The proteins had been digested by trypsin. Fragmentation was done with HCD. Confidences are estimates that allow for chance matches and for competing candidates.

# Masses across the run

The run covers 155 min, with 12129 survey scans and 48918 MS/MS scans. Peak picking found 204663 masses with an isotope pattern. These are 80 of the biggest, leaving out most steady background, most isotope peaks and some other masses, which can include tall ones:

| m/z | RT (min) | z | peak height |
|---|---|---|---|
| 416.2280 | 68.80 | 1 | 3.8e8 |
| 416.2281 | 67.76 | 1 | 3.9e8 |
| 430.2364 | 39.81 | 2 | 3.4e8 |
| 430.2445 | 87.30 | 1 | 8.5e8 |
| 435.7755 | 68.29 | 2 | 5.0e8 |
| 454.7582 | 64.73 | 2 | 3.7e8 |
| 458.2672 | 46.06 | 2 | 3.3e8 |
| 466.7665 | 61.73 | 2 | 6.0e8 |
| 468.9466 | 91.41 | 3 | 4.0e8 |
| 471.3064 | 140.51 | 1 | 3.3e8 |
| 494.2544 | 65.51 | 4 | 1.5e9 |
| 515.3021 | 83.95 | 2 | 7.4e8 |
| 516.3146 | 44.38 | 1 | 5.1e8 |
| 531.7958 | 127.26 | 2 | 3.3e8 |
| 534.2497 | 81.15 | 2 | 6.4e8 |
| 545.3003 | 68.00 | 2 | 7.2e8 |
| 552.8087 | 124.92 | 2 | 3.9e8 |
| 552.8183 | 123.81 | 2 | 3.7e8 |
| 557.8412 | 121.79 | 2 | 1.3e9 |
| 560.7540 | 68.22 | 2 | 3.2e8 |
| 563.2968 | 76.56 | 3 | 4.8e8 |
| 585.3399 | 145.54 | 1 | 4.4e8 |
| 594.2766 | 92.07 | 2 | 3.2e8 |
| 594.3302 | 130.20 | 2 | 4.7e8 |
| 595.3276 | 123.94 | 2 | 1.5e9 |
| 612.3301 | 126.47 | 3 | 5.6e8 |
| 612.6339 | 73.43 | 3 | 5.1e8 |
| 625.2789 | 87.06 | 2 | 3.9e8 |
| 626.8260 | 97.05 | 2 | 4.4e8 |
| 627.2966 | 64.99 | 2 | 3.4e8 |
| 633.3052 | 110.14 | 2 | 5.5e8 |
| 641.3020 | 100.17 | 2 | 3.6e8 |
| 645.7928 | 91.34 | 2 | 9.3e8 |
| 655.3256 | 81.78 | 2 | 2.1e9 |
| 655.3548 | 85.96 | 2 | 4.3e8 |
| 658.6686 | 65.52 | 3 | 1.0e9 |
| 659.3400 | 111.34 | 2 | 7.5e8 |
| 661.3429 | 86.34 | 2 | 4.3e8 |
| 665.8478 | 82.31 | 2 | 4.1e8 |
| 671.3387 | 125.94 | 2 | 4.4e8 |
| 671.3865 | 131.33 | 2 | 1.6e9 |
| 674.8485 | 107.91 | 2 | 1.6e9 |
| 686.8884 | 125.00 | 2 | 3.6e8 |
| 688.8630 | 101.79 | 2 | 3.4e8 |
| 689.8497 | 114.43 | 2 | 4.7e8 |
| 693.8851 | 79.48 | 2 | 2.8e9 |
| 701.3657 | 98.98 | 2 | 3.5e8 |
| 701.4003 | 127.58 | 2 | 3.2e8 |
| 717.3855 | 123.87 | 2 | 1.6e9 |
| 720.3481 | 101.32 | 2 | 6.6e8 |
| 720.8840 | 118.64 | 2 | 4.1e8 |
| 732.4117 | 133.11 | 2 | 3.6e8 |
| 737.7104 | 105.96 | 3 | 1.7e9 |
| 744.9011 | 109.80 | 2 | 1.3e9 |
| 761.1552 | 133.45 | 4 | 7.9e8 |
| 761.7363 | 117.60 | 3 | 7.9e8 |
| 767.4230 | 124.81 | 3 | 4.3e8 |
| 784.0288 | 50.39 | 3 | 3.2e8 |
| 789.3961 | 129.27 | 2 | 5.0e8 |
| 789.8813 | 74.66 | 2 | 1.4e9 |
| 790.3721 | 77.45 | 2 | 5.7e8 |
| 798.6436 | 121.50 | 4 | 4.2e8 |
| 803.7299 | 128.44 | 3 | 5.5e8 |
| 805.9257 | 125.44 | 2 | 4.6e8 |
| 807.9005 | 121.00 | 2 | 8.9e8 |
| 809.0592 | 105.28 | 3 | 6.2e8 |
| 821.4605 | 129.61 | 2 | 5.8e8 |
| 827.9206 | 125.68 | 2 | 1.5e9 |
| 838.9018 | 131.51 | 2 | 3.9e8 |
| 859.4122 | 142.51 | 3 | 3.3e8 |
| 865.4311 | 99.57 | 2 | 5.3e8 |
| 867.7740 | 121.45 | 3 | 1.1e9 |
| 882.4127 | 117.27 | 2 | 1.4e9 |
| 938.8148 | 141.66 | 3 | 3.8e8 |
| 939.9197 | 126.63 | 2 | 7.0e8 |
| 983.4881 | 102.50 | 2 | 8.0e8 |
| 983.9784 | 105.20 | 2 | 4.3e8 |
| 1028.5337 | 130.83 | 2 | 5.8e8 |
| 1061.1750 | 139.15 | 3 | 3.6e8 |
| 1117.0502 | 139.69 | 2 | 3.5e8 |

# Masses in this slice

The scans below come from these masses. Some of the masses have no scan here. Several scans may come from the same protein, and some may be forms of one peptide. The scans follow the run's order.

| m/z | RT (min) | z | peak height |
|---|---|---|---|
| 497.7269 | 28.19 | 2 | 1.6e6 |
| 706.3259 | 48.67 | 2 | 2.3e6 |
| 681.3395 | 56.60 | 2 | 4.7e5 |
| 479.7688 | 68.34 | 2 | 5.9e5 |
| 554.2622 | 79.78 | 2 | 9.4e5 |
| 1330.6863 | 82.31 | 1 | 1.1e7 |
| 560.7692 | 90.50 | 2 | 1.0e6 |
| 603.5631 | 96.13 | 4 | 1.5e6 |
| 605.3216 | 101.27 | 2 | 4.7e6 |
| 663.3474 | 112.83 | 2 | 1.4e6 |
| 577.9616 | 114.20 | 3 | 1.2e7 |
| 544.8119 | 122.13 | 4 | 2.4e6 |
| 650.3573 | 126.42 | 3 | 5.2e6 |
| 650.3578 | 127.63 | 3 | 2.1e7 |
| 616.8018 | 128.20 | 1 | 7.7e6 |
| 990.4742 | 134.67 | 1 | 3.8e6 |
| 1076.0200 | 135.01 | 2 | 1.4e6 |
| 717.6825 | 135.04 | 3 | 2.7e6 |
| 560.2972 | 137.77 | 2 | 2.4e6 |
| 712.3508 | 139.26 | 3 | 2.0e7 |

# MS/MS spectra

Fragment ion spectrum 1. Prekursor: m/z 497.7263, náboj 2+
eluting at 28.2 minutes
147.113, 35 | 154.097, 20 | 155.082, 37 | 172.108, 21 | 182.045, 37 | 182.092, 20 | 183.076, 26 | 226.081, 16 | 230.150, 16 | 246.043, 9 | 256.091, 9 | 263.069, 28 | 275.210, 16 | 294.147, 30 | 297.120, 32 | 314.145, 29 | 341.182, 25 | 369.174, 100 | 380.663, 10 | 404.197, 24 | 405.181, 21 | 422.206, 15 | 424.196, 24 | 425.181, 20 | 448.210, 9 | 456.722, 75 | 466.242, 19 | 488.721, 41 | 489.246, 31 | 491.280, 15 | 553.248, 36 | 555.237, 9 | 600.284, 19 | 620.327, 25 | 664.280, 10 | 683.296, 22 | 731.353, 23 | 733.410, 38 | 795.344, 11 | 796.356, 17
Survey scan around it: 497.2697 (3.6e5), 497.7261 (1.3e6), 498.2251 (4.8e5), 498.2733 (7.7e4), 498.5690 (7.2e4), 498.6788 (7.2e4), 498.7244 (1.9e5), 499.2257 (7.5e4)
First choice: QANQMQM[+15.9949]K (prob. 99%)
Source protein: Nucleoid-associated protein Bd3732 (Bd3732, Q6MH31)
Ion assignments:
* 147.113 = y1 +K
* 294.147 = y2 +M[+15.9949]
* 422.206 = y3 +Q
* 553.248 = y4 +M
* 795.344 = y6 +NQ
* 314.145 = b3 +QAN
* 230.150 = y2-CH4SO
* 404.197 = y3-H2O
* 405.181 = y3-NH3
* 489.246 = y4-CH4SO
* 664.280 = y5-NH3
* 731.353 = y6-CH4SO
* 182.092 = b2-H2O
* 183.076 = b2-NH3
* 297.120 = b3-NH3
* 424.196 = b4-H2O
* 425.181 = b4-NH3
* 555.237 = b5-H2O
* 683.296 = b6-H2O
* 172.108 = a2
* 488.721 = prec-H2O(2+)

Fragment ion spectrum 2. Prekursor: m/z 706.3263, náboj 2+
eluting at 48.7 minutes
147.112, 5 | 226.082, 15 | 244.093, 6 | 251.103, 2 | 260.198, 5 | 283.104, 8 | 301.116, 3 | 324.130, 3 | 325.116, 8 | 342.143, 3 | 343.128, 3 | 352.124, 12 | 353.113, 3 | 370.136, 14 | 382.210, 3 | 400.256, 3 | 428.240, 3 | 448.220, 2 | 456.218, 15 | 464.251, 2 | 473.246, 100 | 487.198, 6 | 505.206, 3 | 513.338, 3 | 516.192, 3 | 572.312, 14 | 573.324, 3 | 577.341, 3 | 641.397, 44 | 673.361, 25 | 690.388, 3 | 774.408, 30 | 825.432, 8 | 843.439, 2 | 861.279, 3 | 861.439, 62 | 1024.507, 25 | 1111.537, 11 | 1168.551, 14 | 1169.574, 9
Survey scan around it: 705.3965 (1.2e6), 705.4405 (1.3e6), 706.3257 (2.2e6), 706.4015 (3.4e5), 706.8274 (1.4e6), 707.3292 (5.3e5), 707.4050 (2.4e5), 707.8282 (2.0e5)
First choice: ENGSYSTTVPNSR (prob. 99%)
Source protein: Uncharacterized protein (Bd3772, Q6MGZ3)
Ion assignments:
* 473.246 = y4
* 572.312 = y5 +V
* 673.361 = y6 +T
* 774.408 = y7 +T
* 861.439 = y8 +S
* 1024.507 = y9 +Y
* 1111.537 = y10 +S
* 1168.551 = y11 +G
* 244.093 = b2 +EN
* 301.116 = b3 +G
* 456.218 = y4-NH3
* 843.439 = y8-H2O
* 226.082 = b2-H2O
* 283.104 = b3-H2O
* 370.136 = b4-H2O
* 251.103 = internal SY

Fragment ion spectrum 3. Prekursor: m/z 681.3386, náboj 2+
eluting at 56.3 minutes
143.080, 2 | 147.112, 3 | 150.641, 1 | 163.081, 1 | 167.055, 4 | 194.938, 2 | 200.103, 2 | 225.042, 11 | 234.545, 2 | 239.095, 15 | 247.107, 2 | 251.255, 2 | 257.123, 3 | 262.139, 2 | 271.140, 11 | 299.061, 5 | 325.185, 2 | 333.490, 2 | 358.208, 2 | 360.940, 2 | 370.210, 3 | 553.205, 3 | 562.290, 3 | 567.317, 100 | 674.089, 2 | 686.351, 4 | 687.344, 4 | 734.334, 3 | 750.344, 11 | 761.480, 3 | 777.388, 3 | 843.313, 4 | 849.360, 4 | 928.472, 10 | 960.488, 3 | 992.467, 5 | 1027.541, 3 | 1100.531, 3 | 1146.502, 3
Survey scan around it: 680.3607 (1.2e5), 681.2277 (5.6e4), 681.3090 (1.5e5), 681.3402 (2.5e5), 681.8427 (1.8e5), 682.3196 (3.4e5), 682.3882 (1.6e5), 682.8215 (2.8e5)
First choice: AAQVLEPEM[+15.9949]TTR (prob. 30%)
Source protein: Cation:proton antiporter (Bd2084, Q6MLC8), if the peptide is right
Ion assignments:
* 750.344 = y6
* 992.467 = y8 +LE
* 143.080 = b2 +AA
* 271.140 = b3 +Q
* 370.210 = b4 +V
* 686.351 = y6-CH4SO
* 928.472 = y8-CH4SO
* 1027.541 = y9-CH4SO

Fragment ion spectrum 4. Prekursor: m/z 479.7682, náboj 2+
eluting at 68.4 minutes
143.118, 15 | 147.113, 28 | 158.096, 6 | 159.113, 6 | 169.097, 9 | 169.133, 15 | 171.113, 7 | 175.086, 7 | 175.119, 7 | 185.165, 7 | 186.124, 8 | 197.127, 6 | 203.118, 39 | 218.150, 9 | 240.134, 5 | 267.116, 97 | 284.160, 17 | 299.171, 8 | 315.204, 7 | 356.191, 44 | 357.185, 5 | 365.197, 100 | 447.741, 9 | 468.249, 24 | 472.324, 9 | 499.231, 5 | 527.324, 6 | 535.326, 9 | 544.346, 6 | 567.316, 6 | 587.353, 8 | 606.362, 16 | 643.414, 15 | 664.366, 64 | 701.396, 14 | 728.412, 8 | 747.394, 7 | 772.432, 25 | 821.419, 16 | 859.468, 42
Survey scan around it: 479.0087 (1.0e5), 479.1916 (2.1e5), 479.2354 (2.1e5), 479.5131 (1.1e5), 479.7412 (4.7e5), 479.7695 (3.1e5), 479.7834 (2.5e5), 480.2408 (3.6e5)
First choice: VSANDIIAR (prob. 99%)
Source protein: Putative serine protease (Bd2535, Q6MK75)
Ion assignments:
* 175.119 = y1 +R
* 472.324 = y4 +IIA
* 587.353 = y5 +D
* 701.396 = y6 +N
* 772.432 = y7 +A
* 859.468 = y8 +S
* 169.097 = b2-H2O
* 240.134 = b3-H2O
* 159.113 = a2

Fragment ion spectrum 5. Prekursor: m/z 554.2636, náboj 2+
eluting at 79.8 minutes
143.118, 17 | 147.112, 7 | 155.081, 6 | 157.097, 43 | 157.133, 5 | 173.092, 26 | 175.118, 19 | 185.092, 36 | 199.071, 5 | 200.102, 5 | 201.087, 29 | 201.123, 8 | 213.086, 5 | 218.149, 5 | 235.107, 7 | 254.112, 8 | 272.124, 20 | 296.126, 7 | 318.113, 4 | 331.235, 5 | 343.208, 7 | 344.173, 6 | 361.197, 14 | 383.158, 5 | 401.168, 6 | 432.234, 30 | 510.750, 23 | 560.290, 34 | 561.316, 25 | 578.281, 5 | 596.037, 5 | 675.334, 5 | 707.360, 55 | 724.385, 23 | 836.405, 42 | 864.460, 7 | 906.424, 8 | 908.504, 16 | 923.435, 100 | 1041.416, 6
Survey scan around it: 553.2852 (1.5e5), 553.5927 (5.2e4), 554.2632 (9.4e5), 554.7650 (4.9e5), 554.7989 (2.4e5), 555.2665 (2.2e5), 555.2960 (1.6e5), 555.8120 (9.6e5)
First choice: SPSEFQAWR (prob. 99%)
Source protein: Pantothenate synthetase (panC, Q6MHI2)
Ion assignments:
* 175.118 = y1 +R
* 361.197 = y2 +W
* 432.234 = y3 +A
* 560.290 = y4 +Q
* 707.360 = y5 +F
* 836.405 = y6 +E
* 923.435 = y7 +S
* 510.750 = y8(2+) +P
* 185.092 = b2 +SP
* 272.124 = b3 +S
* 401.168 = b4 +E
* 344.173 = y2-NH3
* 254.112 = b3-H2O
* 383.158 = b4-H2O
* 157.097 = a2
* 200.102 = internal QA

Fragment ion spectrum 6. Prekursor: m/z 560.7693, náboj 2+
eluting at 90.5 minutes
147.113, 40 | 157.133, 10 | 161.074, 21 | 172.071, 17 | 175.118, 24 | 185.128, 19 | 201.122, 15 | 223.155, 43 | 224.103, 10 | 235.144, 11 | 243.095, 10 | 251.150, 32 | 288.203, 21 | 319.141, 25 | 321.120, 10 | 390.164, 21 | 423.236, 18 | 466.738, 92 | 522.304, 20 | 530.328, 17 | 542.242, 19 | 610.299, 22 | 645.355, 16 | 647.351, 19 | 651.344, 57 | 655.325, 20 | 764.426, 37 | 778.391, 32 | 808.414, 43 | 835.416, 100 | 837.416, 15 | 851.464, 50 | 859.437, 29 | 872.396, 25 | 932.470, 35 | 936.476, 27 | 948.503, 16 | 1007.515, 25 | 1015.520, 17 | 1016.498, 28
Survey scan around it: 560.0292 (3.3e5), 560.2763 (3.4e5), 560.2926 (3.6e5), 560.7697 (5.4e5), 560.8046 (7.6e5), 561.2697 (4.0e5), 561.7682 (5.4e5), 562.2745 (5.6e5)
First choice: GMPGGMAQLMK (prob. 90%)
Source protein: Nucleoid-associated protein Bd3732 (Bd3732, Q6MH31)
Ion assignments:
* 147.113 = y1 +K
* 778.391 = y7
* 835.416 = y8 +G
* 932.470 = y9 +P
* 466.738 = y9(2+)
* 161.074 = a2
* 542.242 = internal PGGMAQ
Probable second peptide in the scan: NGPSLEVTFR/2 at m/z 560.29, with b2 172.071, y1 175.118, y3 423.236, y4 522.304, y5 651.344, y6 764.426, y7 851.464

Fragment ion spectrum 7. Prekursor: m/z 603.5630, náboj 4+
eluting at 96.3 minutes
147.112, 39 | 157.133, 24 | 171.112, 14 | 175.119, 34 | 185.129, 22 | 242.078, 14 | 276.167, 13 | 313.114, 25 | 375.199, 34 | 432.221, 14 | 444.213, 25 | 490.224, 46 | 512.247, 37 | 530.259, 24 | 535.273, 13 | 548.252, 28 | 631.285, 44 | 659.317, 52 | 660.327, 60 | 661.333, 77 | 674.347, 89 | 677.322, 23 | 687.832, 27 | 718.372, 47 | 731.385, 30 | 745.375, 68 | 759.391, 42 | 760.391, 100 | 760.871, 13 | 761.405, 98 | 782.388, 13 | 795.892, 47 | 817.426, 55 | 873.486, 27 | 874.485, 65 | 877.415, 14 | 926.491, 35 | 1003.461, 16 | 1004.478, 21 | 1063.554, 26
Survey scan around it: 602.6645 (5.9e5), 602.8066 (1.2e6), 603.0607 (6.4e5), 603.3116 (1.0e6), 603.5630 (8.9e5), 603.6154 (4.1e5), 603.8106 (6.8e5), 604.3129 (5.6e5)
First choice: QSGTVGFVPTMGALHTGHEELIK picked at isotope +2 (prob. 90%)
Source protein: Pantothenate synthetase (panC, Q6MHI2)
Ion assignments:
* 147.112 = y1 +K
* 926.491 = y8
* 1063.554 = y9 +H
* 718.372 = y13(2+)
* 817.426 = y15(2+) +PT
* 530.259 = b6
* 677.322 = b7 +F
* 760.391 = y14-NH3(2+)
* 512.247 = b6-H2O
* 659.317 = b7-H2O

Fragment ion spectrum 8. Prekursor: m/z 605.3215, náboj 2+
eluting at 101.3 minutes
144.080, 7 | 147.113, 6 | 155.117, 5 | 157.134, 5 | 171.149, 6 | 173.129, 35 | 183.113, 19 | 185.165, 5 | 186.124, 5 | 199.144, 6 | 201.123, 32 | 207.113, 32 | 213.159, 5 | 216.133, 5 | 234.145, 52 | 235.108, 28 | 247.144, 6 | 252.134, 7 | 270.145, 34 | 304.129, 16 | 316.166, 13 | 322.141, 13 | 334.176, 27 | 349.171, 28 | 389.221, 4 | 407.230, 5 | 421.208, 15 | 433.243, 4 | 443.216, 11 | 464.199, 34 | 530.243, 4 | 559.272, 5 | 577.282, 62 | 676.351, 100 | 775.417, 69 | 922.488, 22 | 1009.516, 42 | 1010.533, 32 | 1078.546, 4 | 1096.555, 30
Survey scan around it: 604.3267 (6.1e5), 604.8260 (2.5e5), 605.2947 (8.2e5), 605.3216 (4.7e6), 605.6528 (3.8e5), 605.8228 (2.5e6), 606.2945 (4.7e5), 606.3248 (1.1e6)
First choice: LSSFVVLDDSK (prob. 99%)
Source protein: Cation:proton antiporter (Bd2084, Q6MLC8)
Ion assignments:
* 147.113 = y1 +K
* 234.145 = y2 +S
* 349.171 = y3 +D
* 464.199 = y4 +D
* 577.282 = y5 +L
* 676.351 = y6 +V
* 775.417 = y7 +V
* 922.488 = y8 +F
* 1009.516 = y9 +S
* 1096.555 = y10 +S
* 201.123 = b2 +LS
* 216.133 = y2-H2O
* 559.272 = y5-H2O
* 1078.546 = y10-H2O
* 183.113 = b2-H2O
* 270.145 = b3-H2O
* 173.129 = a2
* 171.149 = internal VV-CO
* 185.165 = internal VL-CO
* 199.144 = internal VV
* 207.113 = internal SF-CO
* 213.159 = internal VL
* 235.108 = internal SF
* 247.144 = internal FV
* 304.129 = internal SSF-H2O
* 316.166 = internal SFV-H2O
* 322.141 = internal SSF
* 334.176 = internal SFV
* 421.208 = internal SSFV
* 433.243 = internal SFVV
* 443.216 = internal VLDD

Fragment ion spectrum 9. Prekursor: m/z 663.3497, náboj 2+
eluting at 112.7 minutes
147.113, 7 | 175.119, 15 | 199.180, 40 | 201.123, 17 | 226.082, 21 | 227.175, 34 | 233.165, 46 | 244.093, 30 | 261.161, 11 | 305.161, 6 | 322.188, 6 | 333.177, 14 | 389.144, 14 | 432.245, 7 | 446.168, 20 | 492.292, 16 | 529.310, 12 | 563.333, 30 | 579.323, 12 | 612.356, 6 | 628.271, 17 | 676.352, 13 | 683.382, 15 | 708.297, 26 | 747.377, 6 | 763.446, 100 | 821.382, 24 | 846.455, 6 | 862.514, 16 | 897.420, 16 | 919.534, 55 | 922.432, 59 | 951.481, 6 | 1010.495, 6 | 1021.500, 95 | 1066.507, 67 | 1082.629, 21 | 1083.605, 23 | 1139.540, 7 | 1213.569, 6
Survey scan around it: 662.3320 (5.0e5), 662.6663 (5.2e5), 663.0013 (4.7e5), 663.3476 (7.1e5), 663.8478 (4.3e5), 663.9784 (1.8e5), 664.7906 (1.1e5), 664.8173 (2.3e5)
First choice: ENYGVTVAAVFR (prob. 90%)
Source protein: Cation:proton antiporter (Bd2084, Q6MLC8)
Ion assignments:
* 175.119 = y1 +R
* 322.188 = y2 +F
* 492.292 = y4 +AV
* 563.333 = y5 +A
* 763.446 = y7 +TV
* 862.514 = y8 +V
* 919.534 = y9 +G
* 244.093 = b2 +EN
* 305.161 = y2-NH3
* 226.082 = b2-H2O
* 389.144 = b3-H2O
* 446.168 = b4-H2O

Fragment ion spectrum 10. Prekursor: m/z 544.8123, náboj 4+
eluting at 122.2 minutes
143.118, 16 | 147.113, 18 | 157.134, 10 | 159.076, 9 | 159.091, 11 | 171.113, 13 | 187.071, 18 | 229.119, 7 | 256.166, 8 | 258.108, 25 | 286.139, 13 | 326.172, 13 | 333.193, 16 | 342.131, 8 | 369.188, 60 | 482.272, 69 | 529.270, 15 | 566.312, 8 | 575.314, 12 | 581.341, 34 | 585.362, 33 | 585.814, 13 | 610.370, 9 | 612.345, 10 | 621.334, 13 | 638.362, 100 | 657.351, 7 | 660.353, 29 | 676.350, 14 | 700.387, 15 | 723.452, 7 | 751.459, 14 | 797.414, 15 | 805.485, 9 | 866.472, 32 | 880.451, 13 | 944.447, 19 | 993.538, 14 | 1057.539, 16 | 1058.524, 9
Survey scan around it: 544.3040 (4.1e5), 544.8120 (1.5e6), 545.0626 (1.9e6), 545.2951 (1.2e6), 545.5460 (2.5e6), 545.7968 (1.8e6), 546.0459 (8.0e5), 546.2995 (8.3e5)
First choice: VKVN[+0.9840]GDHLITALTIDPEVLK (prob. 50%)
Source protein: Nucleoid-associated protein Bd3732 (Bd3732, Q6MH31), if the peptide is right
Ion assignments:
* 147.113 = y1 +K
* 585.362 = y5
* 700.387 = y6 +D
* 575.314 = b11(2+)
* 566.312 = b11-H2O(2+)

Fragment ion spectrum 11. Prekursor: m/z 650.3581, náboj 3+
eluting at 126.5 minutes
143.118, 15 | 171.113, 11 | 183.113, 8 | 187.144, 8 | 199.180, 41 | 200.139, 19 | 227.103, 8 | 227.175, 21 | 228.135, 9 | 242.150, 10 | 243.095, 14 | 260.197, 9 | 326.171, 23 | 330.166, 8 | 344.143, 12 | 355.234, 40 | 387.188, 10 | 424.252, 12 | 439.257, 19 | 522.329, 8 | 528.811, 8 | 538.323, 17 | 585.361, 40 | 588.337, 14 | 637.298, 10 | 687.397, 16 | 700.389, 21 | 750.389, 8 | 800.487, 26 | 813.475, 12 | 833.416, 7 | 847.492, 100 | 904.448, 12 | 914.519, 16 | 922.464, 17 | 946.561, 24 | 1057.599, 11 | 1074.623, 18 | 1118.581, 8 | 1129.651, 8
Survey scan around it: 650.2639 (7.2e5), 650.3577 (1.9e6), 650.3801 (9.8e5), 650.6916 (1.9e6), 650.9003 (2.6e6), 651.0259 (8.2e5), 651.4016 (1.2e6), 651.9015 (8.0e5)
First choice: VN[+0.9840]GDHLITALTIDPEVLK (prob. 85%)
Source protein: Nucleoid-associated protein Bd3732 (Bd3732, Q6MH31)
Ion assignments:
* 260.197 = y2 +LK
* 585.361 = y5 +PEV
* 700.389 = y6 +D
* 813.475 = y7 +I
* 914.519 = y8 +T
* 637.298 = b6
* 750.389 = b7 +I
* 922.464 = b9 +TA
* 833.416 = b8-H2O
* 904.448 = b9-H2O
* 1118.581 = b11-H2O
* 326.171 = internal IDP
* 330.166 = internal TID
* 439.257 = internal PEVL

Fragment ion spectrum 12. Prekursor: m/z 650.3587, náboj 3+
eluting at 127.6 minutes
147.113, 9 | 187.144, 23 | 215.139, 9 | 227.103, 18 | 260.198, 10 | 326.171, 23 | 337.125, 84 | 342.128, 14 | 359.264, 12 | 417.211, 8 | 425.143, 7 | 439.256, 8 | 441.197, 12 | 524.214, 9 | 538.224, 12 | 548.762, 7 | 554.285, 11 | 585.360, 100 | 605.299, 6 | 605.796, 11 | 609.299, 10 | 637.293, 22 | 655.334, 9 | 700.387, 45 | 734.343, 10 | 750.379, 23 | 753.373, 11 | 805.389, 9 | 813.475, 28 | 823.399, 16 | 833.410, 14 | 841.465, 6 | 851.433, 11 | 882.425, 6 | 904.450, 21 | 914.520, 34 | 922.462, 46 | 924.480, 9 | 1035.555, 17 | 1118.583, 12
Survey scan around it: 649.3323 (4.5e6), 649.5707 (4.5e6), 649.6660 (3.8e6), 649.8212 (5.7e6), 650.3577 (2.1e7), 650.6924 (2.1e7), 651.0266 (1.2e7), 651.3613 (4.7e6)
Same precursor as scan 11. The peaks in common include that scan's b6, b7, b9, y2, y5, y6, y7 and y8.
First choice: VN[+0.9840]GDHLITALTIDPEVLK (prob. 95%)
Source protein: Nucleoid-associated protein Bd3732 (Bd3732, Q6MH31)
Ion assignments:
* 147.113 = y1 +K
* 260.198 = y2 +L
* 359.264 = y3 +V
* 585.360 = y5 +PE
* 700.387 = y6 +D
* 813.475 = y7 +I
* 914.520 = y8 +T
* 524.214 = b5
* 637.293 = b6 +L
* 750.379 = b7 +I
* 851.433 = b8 +T
* 922.462 = b9 +A
* 1035.555 = b10 +L
* 833.410 = b8-H2O
* 417.211 = b8-H2O(2+)
* 904.450 = b9-H2O
* 1118.583 = b11-H2O
* 609.299 = a6
* 187.144 = internal IT-CO
* 215.139 = internal IT
* 227.103 = internal PE
* 326.171 = internal IDP
* 342.128 = internal DPE
* 425.143 = internal N[+0.9840]GDH
* 439.256 = internal PEVL
* 441.197 = internal DPEV

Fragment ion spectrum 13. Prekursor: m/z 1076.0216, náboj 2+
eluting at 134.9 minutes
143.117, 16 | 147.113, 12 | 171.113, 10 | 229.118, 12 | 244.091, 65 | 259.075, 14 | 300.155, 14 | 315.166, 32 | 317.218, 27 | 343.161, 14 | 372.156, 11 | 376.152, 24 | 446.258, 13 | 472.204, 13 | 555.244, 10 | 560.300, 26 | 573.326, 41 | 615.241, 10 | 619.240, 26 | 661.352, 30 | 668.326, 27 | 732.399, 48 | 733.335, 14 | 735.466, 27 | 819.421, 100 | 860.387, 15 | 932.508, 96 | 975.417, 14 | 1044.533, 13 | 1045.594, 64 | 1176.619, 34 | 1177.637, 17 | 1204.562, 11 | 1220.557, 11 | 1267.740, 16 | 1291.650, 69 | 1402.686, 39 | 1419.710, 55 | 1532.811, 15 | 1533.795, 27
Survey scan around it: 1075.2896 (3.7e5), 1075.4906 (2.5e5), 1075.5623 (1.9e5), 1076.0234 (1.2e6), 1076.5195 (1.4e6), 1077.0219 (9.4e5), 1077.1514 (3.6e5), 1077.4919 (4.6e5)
First choice: AGDVEM[+15.9949]LQDMILSATNEAVK (prob. 99%)
Source protein: Nucleoid-associated protein Bd3732 (Bd3732, Q6MH31)
Ion assignments:
* 147.113 = y1 +K
* 317.218 = y3 +AV
* 446.258 = y4 +E
* 560.300 = y5 +N
* 661.352 = y6 +T
* 732.399 = y7 +A
* 819.421 = y8 +S
* 932.508 = y9 +L
* 1045.594 = y10 +I
* 1176.619 = y11 +M
* 1291.650 = y12 +D
* 1419.710 = y13 +Q
* 1532.811 = y14 +L
* 244.091 = b3 +AGD
* 343.161 = b4 +V
* 472.204 = b5 +E
* 619.240 = b6 +M[+15.9949]
* 860.387 = b8 +LQ
* 975.417 = b9 +D
* 1402.686 = y13-NH3
* 555.244 = b6-CH4SO
* 668.326 = b7-CH4SO
* 315.166 = a4
* 143.117 = internal AV-CO
* 171.113 = internal AV
* 229.118 = internal VE
* 300.155 = internal EAV
* 376.152 = internal VEM[+15.9949]

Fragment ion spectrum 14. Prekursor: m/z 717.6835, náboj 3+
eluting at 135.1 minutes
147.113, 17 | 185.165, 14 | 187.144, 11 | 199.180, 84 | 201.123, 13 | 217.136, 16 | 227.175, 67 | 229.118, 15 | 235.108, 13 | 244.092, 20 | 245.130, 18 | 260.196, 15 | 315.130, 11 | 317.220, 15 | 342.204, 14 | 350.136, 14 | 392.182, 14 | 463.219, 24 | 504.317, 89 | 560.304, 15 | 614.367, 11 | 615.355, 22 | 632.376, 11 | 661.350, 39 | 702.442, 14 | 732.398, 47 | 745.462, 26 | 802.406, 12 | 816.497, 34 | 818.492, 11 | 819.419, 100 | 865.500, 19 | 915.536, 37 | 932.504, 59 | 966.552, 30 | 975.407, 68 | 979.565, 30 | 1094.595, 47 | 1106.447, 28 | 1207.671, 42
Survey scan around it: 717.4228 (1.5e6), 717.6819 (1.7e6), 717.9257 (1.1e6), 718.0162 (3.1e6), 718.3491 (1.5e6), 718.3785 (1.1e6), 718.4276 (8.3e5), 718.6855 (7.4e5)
Same neutral mass as scan 13, at another charge and at about the same time. Shared peaks include that scan's b3, b9, y1, y3, y5, y6, y8 and y9.
First choice: AGDVEM[+15.9949]LQDMILSATNEAVK (prob. 95%)
Source protein: Nucleoid-associated protein Bd3732 (Bd3732, Q6MH31)
Ion assignments:
* 147.113 = y1 +K
* 317.220 = y3 +AV
* 560.304 = y5 +NE
* 661.350 = y6 +T
* 819.419 = y8 +SA
* 932.504 = y9 +L
* 244.092 = b3 +AGD
* 975.407 = b9
* 1106.447 = b10 +M
* 315.130 = internal NEA
Probable second peptide in the scan: LLLDYAIQPFLK/2 at m/z 717.42, with b2 227.175, y2 260.196, y4 504.317, y5 632.376, y6 745.462, y7 816.497, y8 979.565, y10 1207.671

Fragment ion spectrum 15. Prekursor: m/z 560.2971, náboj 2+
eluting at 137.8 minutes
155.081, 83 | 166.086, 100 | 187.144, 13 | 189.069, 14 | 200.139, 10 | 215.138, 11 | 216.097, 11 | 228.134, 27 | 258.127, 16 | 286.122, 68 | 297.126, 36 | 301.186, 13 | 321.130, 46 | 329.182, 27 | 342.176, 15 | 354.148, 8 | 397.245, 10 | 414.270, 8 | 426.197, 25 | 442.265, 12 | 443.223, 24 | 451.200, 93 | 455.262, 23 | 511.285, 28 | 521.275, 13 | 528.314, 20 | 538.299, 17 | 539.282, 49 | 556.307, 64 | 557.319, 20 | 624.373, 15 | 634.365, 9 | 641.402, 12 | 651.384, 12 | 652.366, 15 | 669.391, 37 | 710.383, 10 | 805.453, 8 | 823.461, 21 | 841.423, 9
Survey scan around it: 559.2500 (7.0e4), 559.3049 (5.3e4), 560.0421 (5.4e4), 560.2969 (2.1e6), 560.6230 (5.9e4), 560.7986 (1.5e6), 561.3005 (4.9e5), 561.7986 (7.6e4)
First choice: ITGGLNIPGMF (prob. 99%)
Source protein: Nucleoid-associated protein Bd3732 (Bd3732, Q6MH31)
Ion assignments:
* 166.086 = y1 +F
* 297.126 = y2 +M
* 354.148 = y3 +G
* 451.200 = y4 +P
* 215.138 = b2 +IT
* 329.182 = b4 +GG
* 442.265 = b5 +L
* 556.307 = b6 +N
* 669.391 = b7 +I
* 823.461 = b9 +PG
* 538.299 = b6-H2O
* 539.282 = b6-NH3
* 651.384 = b7-H2O
* 652.366 = b7-NH3
* 805.453 = b9-H2O
* 187.144 = a2
* 301.186 = a4
* 414.270 = a5
* 528.314 = a6
* 155.081 = internal PG
* 189.069 = internal GM
* 200.139 = internal LN-CO
* 216.097 = internal TGG
* 228.134 = internal LN
* 286.122 = internal PGM
* 342.176 = internal GGLN

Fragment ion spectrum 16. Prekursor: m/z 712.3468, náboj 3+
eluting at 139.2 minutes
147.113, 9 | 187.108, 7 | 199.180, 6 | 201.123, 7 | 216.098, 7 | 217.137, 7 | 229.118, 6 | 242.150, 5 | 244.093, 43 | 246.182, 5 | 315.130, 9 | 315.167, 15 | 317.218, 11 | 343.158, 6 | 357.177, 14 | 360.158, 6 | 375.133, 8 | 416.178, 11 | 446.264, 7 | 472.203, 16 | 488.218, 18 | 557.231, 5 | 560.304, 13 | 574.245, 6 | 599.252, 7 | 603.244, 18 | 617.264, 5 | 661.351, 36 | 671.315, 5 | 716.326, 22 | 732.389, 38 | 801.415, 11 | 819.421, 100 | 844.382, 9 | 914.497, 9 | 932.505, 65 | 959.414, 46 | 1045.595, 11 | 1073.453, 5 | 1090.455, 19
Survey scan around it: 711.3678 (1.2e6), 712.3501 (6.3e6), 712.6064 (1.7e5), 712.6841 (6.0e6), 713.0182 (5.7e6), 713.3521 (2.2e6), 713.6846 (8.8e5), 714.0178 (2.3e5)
Compared with scan 13, the neutral mass is about 16.01 Da lighter. Shared peaks include scan 13's y3, y4, y5, y6, y7, y8, y9 and y10. Moved by the same mass: that scan's b6 to 603.244, b8 to 844.382, b9 to 959.414.
First choice: AGDVEMLQDMILSATNEAVK (prob. 90%)
Source protein: Nucleoid-associated protein Bd3732 (Bd3732, Q6MH31)
Ion assignments:
* 147.113 = y1 +K
* 246.182 = y2 +V
* 317.218 = y3 +A
* 446.264 = y4 +E
* 560.304 = y5 +N
* 661.351 = y6 +T
* 732.389 = y7 +A
* 819.421 = y8 +S
* 932.505 = y9 +L
* 1045.595 = y10 +I
* 244.093 = b3 +AGD
* 343.158 = b4 +V
* 472.203 = b5 +E
* 603.244 = b6 +M
* 716.326 = b7 +L
* 844.382 = b8 +Q
* 959.414 = b9 +D
* 1090.455 = b10 +M
* 801.415 = y8-H2O
* 914.497 = y9-H2O
* 216.098 = a3
* 315.167 = a4
* 201.123 = internal LS
* 229.118 = internal VE
* 242.150 = internal LQ
* 315.130 = internal NEA
* 357.177 = internal LQD
* 360.158 = internal VEM
* 375.133 = internal QDM
* 416.178 = internal ATNE
* 488.218 = internal MLQD

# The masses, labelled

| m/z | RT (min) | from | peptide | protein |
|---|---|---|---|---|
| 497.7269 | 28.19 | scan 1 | QANQMQM[+15.9949]K | Nucleoid-associated protein Bd3732 (Q6MH31) |
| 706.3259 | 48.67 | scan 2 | ENGSYSTTVPNSR | Uncharacterized protein (Q6MGZ3) |
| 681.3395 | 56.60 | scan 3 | AAQVLEPEM[+15.9949]TTR (only a guess) | Cation:proton antiporter (Q6MLC8), if the peptide is right |
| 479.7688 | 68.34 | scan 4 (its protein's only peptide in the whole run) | VSANDIIAR | Putative serine protease (Q6MK75) (rests on one peptide) |
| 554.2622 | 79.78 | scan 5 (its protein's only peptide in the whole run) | SPSEFQAWR | panC (rests on one peptide) |
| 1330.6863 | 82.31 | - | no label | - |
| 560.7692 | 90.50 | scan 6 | GMPGGMAQLMK | Nucleoid-associated protein Bd3732 (Q6MH31) |
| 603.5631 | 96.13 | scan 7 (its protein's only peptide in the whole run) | QSGTVGFVPTMGALHTGHEELIK picked at isotope +2 | panC (rests on one peptide) |
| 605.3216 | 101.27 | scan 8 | LSSFVVLDDSK | Cation:proton antiporter (Q6MLC8) |
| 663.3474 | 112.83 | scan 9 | ENYGVTVAAVFR | Cation:proton antiporter (Q6MLC8) |
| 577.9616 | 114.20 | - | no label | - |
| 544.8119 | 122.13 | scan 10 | VKVN[+0.9840]GDHLITALTIDPEVLK (only a guess) | Nucleoid-associated protein Bd3732 (Q6MH31), if the peptide is right |
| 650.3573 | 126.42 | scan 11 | VN[+0.9840]GDHLITALTIDPEVLK | Nucleoid-associated protein Bd3732 (Q6MH31) |
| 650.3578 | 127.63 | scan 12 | VN[+0.9840]GDHLITALTIDPEVLK | Nucleoid-associated protein Bd3732 (Q6MH31) |
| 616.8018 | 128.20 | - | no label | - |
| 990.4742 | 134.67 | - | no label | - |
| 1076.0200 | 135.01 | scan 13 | AGDVEM[+15.9949]LQDMILSATNEAVK | Nucleoid-associated protein Bd3732 (Q6MH31) |
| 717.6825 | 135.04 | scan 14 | AGDVEM[+15.9949]LQDMILSATNEAVK | Nucleoid-associated protein Bd3732 (Q6MH31) |
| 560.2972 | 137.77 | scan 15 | ITGGLNIPGMF | Nucleoid-associated protein Bd3732 (Q6MH31) |
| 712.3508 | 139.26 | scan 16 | AGDVEMLQDMILSATNEAVK | Nucleoid-associated protein Bd3732 (Q6MH31) |

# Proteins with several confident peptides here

- Scans 1, 6, 11, 12, 13, 14, 15 and 16: 5 peptides of Nucleoid-associated protein Bd3732 (Bd3732, Q6MH31). These scans cover residues 3-21, 47-84 and 97-107 of its 107 residues. Scan 10 may belong here too.
- Scans 5 and 7: 2 peptides of Pantothenate synthetase (panC, Q6MHI2). These scans cover residues 7-15 and 18-40 of its 251 residues.
- Scans 8 and 9: 2 peptides of Cation:proton antiporter (Bd2084, Q6MLC8). These scans cover residues 610-621 and 679-689 of its 746 residues. Scan 3 may belong here too.